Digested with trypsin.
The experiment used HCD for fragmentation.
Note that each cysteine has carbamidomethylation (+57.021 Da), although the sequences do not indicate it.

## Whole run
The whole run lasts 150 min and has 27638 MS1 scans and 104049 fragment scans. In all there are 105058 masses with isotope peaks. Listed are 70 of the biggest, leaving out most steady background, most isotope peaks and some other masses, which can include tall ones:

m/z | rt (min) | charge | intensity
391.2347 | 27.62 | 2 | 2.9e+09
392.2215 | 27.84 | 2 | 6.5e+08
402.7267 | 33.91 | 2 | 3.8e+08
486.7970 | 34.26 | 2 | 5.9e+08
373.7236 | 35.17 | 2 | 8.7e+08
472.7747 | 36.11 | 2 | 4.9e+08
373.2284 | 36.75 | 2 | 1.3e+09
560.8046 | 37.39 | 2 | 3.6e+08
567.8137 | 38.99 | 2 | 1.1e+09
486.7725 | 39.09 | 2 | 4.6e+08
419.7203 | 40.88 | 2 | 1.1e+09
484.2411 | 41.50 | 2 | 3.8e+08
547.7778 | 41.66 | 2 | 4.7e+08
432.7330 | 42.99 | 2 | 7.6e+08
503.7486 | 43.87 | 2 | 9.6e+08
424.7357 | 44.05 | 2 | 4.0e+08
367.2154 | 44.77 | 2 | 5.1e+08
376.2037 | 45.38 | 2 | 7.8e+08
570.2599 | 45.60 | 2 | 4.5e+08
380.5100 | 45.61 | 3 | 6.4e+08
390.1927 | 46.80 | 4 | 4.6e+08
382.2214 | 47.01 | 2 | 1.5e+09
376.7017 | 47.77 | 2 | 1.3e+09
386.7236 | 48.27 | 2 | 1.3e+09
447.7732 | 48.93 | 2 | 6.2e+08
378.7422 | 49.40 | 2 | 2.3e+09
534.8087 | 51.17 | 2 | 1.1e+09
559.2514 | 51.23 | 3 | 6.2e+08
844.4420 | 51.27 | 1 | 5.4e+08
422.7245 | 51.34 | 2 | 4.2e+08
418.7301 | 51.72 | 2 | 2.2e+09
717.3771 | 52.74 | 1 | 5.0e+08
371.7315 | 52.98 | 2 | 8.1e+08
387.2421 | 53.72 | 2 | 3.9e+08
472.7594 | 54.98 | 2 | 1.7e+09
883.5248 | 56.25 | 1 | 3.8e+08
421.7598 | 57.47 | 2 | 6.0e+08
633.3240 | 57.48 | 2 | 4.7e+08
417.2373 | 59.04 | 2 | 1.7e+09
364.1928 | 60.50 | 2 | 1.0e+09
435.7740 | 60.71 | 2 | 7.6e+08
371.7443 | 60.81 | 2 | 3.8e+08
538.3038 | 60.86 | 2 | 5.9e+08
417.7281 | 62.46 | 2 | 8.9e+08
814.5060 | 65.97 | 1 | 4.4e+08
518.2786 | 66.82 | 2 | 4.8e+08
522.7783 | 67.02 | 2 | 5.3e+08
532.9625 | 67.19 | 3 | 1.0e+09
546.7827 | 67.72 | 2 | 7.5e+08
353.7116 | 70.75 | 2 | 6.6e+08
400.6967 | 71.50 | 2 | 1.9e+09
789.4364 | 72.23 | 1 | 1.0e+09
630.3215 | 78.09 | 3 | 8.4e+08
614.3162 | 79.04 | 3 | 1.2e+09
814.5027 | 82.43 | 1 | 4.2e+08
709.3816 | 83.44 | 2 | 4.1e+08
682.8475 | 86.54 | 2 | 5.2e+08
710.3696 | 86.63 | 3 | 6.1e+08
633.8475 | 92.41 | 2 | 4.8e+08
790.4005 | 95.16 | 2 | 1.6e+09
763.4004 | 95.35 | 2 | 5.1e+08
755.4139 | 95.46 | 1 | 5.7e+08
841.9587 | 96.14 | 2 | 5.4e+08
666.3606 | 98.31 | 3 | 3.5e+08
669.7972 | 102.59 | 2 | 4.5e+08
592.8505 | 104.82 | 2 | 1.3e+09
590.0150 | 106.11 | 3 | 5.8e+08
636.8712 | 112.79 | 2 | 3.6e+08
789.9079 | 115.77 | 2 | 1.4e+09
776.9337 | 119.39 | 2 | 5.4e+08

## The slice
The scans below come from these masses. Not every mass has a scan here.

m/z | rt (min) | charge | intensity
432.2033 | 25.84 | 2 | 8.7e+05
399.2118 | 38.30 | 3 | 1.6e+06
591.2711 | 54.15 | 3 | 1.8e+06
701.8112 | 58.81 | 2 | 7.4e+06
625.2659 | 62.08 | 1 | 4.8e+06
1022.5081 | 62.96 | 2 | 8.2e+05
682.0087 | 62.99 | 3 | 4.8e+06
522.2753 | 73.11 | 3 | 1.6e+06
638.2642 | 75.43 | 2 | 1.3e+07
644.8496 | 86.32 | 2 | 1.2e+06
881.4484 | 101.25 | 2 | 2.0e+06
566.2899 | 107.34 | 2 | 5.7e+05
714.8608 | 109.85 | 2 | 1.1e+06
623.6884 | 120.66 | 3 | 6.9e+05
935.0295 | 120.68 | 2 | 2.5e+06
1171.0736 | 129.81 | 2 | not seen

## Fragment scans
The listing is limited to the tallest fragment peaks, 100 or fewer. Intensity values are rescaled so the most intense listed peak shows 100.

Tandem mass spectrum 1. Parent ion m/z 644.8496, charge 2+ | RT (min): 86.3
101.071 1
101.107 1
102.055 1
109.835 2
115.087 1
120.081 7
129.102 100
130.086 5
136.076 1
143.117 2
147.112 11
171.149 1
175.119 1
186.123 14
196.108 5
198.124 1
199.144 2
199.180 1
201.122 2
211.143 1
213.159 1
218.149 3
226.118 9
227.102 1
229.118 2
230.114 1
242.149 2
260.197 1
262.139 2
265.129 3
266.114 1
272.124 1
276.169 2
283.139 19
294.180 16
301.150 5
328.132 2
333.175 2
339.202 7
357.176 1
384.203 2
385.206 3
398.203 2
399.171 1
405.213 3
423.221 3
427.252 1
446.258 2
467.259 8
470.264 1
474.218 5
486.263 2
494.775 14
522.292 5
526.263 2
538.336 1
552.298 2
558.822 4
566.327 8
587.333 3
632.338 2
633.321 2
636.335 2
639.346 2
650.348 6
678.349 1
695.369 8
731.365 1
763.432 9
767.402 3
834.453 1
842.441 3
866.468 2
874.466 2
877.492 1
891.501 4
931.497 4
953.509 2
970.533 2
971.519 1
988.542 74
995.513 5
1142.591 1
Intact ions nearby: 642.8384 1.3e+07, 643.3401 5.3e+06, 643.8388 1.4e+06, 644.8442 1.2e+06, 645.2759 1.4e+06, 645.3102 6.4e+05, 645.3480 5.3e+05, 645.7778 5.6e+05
Peptide call: DGKPQIQVEFK (confidence 0.99)
Matched peaks: 147.112: y1, 294.180: y2, 423.221: y3, 522.292: y4, 650.348: y5, 763.432: y6, 988.542: y8, 494.775: y8++, 558.822: y9++, 587.333: y10++, 301.150: b3, 398.203: b4, 526.263: b5, 639.346: b6, 767.402: b7, 384.203: b7++, 866.468: b8, 995.513: b9, 1142.591: b10, 129.102: y1-H2O, 130.086: y1-NH3, 276.169: y2-H2O, 405.213: y3-H2O, 632.338: y5-H2O, 633.321: y5-NH3, 874.466: y7-NH3, 970.533: y8-H2O, 971.519: y8-NH3, 486.263: y8-NH3++, 283.139: b3-H2O, 636.335: p-NH3++, 186.123: int. GK, 198.124: int. PQ-CO, 201.122: int. VE-CO, 226.118: int. PQ, 229.118: int. VE, 242.149: int. QI, 339.202: int. PQI, 357.176: int. QVE, 467.259: int. PQIQ, 566.327: int. PQIQV, 695.369: int. PQIQVE, 101.071: immonium Q, 101.107: immonium K, 102.055: immonium E, 120.081: immonium F

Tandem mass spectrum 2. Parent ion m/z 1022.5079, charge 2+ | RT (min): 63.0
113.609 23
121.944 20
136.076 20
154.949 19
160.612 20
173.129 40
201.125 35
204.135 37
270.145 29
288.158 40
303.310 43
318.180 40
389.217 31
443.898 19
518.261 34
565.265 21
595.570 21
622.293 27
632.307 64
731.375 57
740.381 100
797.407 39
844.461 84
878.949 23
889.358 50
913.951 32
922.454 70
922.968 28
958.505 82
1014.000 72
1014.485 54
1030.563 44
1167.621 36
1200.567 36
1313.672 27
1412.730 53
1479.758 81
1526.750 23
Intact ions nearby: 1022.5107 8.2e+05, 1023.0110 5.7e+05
Peptide call: SISYNPSQHSVLVNEANGK (confidence 0.99)
Matched peaks: 204.135: y2, 318.180: y3, 389.217: y4, 518.261: y5, 632.307: y6, 731.375: y7, 844.461: y8, 1030.563: y10, 1167.621: y11, 1479.758: y14, 740.381: y14++, 797.407: y15++, 878.949: y16++, 922.454: y17++, 201.125: b2, 288.158: b3, 565.265: b5, 1014.485: b9, 1200.567: b11, 1313.672: b12, 1412.730: b13, 1526.750: b14, 913.951: y17-NH3++, 270.145: b3-H2O, 173.129: a2, 1014.000: p-NH3++, 136.076: immonium Y

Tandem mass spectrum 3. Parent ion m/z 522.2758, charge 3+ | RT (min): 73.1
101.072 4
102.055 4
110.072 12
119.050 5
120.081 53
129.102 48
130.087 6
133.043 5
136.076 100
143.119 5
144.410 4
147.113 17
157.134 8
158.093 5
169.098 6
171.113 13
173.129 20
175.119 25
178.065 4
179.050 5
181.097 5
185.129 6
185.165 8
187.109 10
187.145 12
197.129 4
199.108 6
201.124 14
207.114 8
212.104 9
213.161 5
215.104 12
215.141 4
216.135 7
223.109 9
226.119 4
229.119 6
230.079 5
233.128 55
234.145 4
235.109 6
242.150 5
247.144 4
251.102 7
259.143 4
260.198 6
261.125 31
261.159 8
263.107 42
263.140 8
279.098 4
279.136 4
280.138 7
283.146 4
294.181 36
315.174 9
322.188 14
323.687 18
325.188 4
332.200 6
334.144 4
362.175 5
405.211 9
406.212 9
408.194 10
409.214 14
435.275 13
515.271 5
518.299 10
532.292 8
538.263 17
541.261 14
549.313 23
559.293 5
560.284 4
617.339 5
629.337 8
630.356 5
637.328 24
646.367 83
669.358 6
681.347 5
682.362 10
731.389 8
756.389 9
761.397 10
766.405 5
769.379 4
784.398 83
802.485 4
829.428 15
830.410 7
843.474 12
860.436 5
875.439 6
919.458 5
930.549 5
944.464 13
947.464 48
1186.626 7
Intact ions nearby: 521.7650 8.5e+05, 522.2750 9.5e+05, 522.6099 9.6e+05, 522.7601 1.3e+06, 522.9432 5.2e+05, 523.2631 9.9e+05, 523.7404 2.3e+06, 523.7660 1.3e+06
Peptide call: YSKPTLNDPNLFR (confidence 0.99)
Matched peaks: 175.119: y1, 322.188: y2, 435.275: y3, 549.313: y4, 646.367: y5, 323.687: y5++, 761.397: y6, 875.439: y7, 1186.626: y10, 251.102: b2, 919.458: b8, 158.093: y1-NH3, 532.292: y4-NH3, 629.337: y5-NH3, 315.174: y5-NH3++, 362.175: b3-NH3, 181.097: b3-H2O++, 559.293: b5-H2O, 223.109: a2, 325.188: int. PNL, 541.261: int. PTLND, 120.081: immonium F, 136.076: immonium Y

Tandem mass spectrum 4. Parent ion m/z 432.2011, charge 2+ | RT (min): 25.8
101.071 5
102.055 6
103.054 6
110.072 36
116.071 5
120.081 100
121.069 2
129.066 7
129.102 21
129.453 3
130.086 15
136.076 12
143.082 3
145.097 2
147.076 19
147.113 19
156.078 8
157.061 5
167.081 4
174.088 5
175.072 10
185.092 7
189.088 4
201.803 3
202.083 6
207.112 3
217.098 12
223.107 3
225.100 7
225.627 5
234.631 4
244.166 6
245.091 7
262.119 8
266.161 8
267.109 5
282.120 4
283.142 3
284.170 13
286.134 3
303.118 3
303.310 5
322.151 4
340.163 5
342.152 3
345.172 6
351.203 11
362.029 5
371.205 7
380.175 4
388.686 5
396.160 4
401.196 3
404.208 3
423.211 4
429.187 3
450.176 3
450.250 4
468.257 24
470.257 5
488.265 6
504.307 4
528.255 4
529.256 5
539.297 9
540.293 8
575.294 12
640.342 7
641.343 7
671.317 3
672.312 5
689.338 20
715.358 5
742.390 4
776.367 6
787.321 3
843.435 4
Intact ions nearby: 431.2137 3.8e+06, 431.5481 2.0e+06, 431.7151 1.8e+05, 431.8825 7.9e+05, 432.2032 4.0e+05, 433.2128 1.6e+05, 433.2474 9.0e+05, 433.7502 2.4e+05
Peptide call: SSNSHGFK (confidence 0.90)
Matched peaks: 147.113: y1, 351.203: y3, 488.265: y4, 575.294: y5, 689.338: y6, 345.172: y6++, 776.367: y7, 388.686: y7++, 175.072: b2, 129.102: y1-H2O, 130.086: y1-NH3, 672.312: y6-NH3, 380.175: y7-NH3++, 157.061: b2-H2O, 147.076: a2, 174.088: int. SN-CO, 202.083: int. SN, 225.100: int. SH, 282.120: int. SHG, 429.187: int. SHGF, 110.072: immonium H, 120.081: immonium F

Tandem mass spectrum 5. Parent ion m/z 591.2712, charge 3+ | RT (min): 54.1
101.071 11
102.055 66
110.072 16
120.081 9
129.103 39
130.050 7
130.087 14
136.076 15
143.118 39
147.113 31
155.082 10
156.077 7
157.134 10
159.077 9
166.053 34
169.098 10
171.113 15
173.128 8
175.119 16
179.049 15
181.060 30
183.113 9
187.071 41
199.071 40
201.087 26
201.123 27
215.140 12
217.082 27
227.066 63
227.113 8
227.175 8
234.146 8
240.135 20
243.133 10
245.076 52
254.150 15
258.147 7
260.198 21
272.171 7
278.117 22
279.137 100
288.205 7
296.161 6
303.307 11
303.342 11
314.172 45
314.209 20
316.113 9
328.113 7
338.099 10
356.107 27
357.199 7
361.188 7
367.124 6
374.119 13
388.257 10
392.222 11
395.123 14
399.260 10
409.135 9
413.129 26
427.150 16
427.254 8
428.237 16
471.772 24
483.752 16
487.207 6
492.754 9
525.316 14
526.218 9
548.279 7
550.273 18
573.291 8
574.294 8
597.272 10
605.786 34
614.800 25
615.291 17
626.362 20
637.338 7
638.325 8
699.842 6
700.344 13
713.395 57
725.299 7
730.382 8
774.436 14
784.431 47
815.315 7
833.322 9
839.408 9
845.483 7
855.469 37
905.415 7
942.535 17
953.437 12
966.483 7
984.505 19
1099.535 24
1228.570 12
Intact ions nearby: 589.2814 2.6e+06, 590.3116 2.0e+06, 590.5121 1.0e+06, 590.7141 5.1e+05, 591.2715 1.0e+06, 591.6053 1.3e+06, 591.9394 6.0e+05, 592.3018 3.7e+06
Peptide call: EDEGIEDEAASTHQLK (confidence 0.99)
Matched peaks: 147.113: y1, 260.198: y2, 388.257: y3, 525.316: y4, 626.362: y5, 713.395: y6, 357.199: y6++, 784.431: y7, 855.469: y8, 428.237: y8++, 984.505: y9, 492.754: y9++, 1099.535: y10, 550.273: y10++, 1228.570: y11, 614.800: y11++, 699.842: y13++, 245.076: b2, 374.119: b3, 129.103: y1-H2O, 130.087: y1-NH3, 966.483: y9-H2O, 483.752: y9-H2O++, 605.786: y11-H2O++, 227.066: b2-H2O, 356.107: b3-H2O, 413.129: b4-H2O, 526.218: b5-H2O, 102.055: a1, 217.082: a2, 143.118: int. GI-CO, 159.077: int. AS, 171.113: int. GI, 187.071: int. EG, 201.087: int. EA, 215.140: int. IE-CO, 243.133: int. IE, 316.113: int. DEA, 101.071: immonium Q, 110.072: immonium H

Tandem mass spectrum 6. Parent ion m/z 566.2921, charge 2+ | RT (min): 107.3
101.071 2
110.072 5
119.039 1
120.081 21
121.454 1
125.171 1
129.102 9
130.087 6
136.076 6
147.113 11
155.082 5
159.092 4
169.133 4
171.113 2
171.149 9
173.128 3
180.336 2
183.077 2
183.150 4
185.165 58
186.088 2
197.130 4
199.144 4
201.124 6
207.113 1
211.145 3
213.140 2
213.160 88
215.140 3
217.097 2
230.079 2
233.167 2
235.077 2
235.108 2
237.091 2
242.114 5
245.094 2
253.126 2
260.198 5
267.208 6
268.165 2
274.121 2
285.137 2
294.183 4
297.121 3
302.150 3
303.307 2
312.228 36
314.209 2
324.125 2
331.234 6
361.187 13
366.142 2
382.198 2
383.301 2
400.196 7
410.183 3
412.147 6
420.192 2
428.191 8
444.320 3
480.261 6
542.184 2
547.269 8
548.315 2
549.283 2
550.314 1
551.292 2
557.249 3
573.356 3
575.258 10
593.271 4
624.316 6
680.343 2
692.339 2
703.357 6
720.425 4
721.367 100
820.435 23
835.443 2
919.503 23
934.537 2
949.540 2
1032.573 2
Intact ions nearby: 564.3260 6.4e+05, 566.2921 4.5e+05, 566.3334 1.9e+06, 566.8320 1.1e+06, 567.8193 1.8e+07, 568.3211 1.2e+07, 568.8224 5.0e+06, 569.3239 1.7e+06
Peptide call: [Gln->pyro-Glu]-QANDFEIALK (confidence 0.90)
Matched peaks: 147.113: y1, 260.198: y2, 331.234: y3, 444.320: y4, 573.356: y5, 720.425: y6, 835.443: y7, 183.077: b2, 297.121: b3, 412.147: b4, 129.102: y1-H2O, 130.087: y1-NH3, 314.209: y3-NH3, 542.184: b5-NH3, 155.082: a2, 101.071: immonium Q, 120.081: immonium F

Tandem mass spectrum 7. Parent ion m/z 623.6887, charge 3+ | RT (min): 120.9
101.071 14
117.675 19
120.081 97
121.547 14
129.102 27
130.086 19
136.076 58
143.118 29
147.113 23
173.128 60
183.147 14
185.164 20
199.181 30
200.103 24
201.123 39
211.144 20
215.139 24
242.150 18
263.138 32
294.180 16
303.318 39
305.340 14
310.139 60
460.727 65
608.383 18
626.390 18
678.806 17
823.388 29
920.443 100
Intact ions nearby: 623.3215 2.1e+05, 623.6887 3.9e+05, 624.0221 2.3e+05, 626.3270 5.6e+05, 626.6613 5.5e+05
Peptide call: SILQIAPILPGQQFTDK (confidence 0.90)
Matched peaks: 147.113: y1, 823.388: y7, 920.443: y8, 460.727: y8++, 201.123: b2, 626.390: b6, 129.102: y1-H2O, 130.086: y1-NH3, 608.383: b6-H2O, 173.128: a2, 183.147: int. PI-CO, 211.144: int. PI, 242.150: int. LQ, 101.071: immonium Q, 120.081: immonium F

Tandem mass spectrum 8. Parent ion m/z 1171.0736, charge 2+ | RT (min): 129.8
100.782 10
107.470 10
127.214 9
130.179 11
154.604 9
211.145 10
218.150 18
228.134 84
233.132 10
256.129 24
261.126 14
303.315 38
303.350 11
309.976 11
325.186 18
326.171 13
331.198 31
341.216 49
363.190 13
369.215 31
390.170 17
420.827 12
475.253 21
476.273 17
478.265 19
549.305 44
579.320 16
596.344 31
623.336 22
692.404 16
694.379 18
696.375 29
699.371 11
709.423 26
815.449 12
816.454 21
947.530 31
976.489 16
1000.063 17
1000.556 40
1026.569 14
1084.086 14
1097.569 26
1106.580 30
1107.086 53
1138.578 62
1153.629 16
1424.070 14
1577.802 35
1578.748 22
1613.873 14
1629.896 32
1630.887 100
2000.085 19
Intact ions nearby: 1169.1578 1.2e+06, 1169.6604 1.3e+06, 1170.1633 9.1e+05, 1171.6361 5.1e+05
Peptide call: no confident match

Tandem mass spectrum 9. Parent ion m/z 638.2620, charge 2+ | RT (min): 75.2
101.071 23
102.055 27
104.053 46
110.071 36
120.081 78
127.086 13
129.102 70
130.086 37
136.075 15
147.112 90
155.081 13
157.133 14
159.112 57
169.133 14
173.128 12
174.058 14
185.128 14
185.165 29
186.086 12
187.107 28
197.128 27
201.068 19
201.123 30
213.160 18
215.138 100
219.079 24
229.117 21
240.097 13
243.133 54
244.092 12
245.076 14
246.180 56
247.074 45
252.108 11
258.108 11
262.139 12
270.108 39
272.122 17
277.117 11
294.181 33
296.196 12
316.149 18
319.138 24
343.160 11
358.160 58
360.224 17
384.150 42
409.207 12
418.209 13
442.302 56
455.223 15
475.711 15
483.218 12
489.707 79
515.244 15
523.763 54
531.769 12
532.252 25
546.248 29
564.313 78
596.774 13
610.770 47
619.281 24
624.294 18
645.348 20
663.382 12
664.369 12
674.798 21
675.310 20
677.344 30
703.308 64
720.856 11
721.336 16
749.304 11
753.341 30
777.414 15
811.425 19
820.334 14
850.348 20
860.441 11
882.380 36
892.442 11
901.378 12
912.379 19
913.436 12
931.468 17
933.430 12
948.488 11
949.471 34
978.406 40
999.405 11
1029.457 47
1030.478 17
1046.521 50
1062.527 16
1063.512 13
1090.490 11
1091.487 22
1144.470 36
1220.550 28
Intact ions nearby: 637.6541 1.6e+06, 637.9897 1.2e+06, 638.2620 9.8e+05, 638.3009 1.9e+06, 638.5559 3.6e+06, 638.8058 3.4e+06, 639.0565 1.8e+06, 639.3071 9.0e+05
Peptide call: MDFEENTFDK (confidence 0.99)
Matched peaks: 147.112: y1, 262.139: y2, 409.207: y3, 624.294: y5, 753.341: y6, 882.380: y7, 1029.457: y8, 1144.470: y9, 247.074: b2, 129.102: y1-H2O, 130.086: y1-NH3, 219.079: a2, 102.055: immonium E, 104.053: immonium M, 120.081: immonium F

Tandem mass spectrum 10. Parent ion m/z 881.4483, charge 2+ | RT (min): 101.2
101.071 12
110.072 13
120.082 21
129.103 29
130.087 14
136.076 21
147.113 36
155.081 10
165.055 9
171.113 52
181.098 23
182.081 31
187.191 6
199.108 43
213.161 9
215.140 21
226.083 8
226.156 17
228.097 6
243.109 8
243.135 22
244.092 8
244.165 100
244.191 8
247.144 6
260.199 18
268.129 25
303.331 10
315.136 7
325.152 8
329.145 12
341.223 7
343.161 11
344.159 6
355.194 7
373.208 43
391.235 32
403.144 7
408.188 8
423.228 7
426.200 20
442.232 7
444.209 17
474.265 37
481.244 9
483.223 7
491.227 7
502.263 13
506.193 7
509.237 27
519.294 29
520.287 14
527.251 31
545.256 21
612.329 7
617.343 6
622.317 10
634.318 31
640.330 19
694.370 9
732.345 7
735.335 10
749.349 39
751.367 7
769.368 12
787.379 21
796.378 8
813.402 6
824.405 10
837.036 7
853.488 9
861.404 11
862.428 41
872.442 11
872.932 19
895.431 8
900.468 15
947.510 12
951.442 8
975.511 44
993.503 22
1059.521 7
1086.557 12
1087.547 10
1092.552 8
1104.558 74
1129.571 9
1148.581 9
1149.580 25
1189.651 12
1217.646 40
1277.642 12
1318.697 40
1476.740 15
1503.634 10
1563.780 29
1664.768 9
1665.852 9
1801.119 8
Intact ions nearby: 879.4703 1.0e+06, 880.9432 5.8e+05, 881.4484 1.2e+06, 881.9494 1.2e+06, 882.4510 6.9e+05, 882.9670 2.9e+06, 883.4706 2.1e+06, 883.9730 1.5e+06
Peptide call: PTSGTTIELIDDQFPK (confidence 0.99)
Matched peaks: 147.113: y1, 244.165: y2, 391.235: y3, 519.294: y4, 634.318: y5, 749.349: y6, 862.428: y7, 975.511: y8, 1104.558: y9, 1217.646: y10, 1318.697: y11, 1476.740: y13, 1563.780: y14, 199.108: b2, 343.161: b4, 444.209: b5, 545.256: b6, 787.379: b8, 900.468: b9, 129.103: y1-H2O, 130.087: y1-NH3, 226.156: y2-H2O, 502.263: y4-NH3, 1086.557: y9-H2O, 1087.547: y9-NH3, 824.405: y15-NH3++, 181.098: b2-H2O, 268.129: b3-H2O, 325.152: b4-H2O, 426.200: b5-H2O, 527.251: b6-H2O, 640.330: b7-H2O, 769.368: b8-H2O, 171.113: a2, 872.442: p-H2O++, 872.932: p-NH3++, 215.140: int. TI, 243.135: int. IE, 244.092: int. DQ, 373.208: int. GTTI, 101.071: immonium Q, 120.082: immonium F

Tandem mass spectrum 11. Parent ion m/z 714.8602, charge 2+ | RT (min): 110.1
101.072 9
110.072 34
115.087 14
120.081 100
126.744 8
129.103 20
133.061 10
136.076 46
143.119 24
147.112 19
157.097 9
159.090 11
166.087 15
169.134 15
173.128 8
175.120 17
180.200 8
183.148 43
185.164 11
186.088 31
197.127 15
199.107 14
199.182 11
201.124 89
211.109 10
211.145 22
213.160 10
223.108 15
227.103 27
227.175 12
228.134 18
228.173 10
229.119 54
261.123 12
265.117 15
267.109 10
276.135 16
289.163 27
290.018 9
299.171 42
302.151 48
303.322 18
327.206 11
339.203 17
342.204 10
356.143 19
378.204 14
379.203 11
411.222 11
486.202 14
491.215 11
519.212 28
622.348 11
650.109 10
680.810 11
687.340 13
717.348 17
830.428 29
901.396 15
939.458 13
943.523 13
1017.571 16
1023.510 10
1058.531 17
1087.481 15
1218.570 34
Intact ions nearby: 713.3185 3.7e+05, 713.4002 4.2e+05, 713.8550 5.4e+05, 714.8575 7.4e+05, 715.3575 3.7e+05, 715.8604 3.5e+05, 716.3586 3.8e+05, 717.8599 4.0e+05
Peptide call: PLCDLLEIADNR (confidence 0.99)
Matched peaks: 175.120: y1, 289.163: y2, 717.348: y6, 830.428: y7, 943.523: y8, 1058.531: y9, 1218.570: y10, 211.145: b2, 486.202: b4, 183.148: a2

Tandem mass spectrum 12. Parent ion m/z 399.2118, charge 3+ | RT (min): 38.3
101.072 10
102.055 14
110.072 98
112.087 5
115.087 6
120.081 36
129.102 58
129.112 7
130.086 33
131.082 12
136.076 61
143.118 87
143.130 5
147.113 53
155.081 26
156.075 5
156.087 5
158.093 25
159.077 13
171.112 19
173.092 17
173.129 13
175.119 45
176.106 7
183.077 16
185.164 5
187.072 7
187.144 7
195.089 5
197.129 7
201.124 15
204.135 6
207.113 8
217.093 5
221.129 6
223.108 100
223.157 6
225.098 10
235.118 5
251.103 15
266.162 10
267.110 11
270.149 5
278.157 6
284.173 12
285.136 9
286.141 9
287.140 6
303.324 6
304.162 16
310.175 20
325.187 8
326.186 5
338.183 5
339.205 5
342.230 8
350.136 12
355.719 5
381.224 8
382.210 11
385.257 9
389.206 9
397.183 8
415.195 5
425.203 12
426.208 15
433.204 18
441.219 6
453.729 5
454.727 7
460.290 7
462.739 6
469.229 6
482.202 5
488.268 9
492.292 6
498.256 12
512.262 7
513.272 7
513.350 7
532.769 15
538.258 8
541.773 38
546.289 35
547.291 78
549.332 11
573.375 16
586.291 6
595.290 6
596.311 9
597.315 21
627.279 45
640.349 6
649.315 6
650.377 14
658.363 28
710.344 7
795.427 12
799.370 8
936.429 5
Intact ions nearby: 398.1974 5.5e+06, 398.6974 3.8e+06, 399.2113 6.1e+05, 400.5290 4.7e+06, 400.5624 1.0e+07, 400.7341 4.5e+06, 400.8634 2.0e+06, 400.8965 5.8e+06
Peptide call: ISAEHGIGFHK (confidence 0.99)
Matched peaks: 147.113: y1, 284.173: y2, 488.268: y4, 658.363: y6, 795.427: y7, 462.739: y8++, 498.256: y9++, 541.773: y10++, 201.124: b2, 538.258: b5, 595.290: b6, 129.102: y1-H2O, 130.086: y1-NH3, 266.162: y2-H2O, 453.729: y8-H2O++, 532.769: y10-H2O++, 173.129: a2, 102.055: immonium E, 110.072: immonium H, 120.081: immonium F

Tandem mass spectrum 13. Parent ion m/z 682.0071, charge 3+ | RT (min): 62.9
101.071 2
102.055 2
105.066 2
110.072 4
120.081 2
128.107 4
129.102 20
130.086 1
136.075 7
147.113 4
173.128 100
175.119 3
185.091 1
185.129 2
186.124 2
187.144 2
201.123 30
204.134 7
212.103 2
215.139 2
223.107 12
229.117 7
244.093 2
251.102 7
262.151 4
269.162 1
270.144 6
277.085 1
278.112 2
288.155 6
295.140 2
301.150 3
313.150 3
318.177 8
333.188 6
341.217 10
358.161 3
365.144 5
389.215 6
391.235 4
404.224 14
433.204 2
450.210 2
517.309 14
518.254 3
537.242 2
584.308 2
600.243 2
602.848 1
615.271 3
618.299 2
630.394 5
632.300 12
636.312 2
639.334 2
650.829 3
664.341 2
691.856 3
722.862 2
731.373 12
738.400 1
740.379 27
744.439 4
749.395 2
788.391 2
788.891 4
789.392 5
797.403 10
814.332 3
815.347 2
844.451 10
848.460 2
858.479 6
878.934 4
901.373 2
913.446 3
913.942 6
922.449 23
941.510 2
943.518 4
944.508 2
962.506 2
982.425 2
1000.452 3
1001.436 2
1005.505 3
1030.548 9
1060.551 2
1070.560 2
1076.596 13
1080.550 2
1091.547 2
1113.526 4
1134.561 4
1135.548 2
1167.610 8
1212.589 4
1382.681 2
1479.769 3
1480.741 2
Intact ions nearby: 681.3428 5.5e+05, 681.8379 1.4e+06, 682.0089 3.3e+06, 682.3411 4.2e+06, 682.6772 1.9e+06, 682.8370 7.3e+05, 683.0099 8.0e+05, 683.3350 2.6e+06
Same neutral mass as scan 2, in a different charge state and at about the same time. Shared peaks include scan 2's y7, y8, y10, y11, y14++, y15++, y16++ and y17++.
Peptide call: SISYNPSQHSVLVNEANGK (confidence 0.99)
Matched peaks: 147.113: y1, 204.134: y2, 318.177: y3, 389.215: y4, 518.254: y5, 632.300: y6, 731.373: y7, 844.451: y8, 943.518: y9, 1030.548: y10, 1167.610: y11, 584.308: y11++, 691.856: y13++, 740.379: y14++, 797.403: y15++, 878.934: y16++, 922.449: y17++, 201.123: b2, 288.155: b3, 129.102: y1-H2O, 130.086: y1-NH3, 186.124: y2-H2O, 301.150: y3-NH3, 615.271: y6-NH3, 639.334: y12-H2O++, 788.391: y15-H2O++, 788.891: y15-NH3++, 913.446: y17-H2O++, 913.942: y17-NH3++, 270.144: b3-H2O, 433.204: b4-H2O, 173.128: a2, 185.091: int. PS, 212.103: int. NP, 223.107: int. SY-CO, 244.093: int. NE, 251.102: int. SY, 278.112: int. YN, 295.140: int. PSQ-H2O, 313.150: int. PSQ, 365.144: int. SYN, 450.210: int. PSQH, 537.242: int. PSQHS, 636.312: int. PSQHSV, 101.071: immonium Q, 102.055: immonium E, 110.072: immonium H, 136.075: immonium Y, 789.392: y15-NH3++ iso1

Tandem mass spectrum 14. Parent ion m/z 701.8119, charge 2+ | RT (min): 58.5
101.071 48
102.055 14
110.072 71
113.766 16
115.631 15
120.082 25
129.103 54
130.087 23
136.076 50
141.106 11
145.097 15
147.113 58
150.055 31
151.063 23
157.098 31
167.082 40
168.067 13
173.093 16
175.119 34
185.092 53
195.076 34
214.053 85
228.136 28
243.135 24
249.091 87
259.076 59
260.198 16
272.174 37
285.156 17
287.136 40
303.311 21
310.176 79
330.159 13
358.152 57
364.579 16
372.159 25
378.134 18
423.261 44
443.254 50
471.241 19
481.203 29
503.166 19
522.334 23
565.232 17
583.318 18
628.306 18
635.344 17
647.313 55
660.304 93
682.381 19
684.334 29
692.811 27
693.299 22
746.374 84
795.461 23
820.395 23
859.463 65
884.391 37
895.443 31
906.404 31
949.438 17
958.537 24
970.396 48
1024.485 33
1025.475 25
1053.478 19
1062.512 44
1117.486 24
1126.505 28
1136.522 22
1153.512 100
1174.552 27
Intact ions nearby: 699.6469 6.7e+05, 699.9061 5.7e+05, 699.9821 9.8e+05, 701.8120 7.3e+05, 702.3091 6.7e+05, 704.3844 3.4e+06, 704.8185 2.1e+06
Peptide call: none found

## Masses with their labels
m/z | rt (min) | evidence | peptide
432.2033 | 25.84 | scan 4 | SSNSHGFK
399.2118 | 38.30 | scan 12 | ISAEHGIGFHK
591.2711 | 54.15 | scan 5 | EDEGIEDEAASTHQLK
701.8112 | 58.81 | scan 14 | not assigned
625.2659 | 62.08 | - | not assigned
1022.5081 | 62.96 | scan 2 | SISYNPSQHSVLVNEANGK
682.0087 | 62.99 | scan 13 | SISYNPSQHSVLVNEANGK
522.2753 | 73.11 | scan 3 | YSKPTLNDPNLFR
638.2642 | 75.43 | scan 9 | MDFEENTFDK
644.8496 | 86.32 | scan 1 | DGKPQIQVEFK
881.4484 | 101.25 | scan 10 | PTSGTTIELIDDQFPK
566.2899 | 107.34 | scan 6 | [Gln->pyro-Glu]-QANDFEIALK
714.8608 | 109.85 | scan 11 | PLCDLLEIADNR
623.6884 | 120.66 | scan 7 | SILQIAPILPGQQFTDK
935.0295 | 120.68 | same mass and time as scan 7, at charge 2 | SILQIAPILPGQQFTDK
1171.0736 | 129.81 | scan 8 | not assigned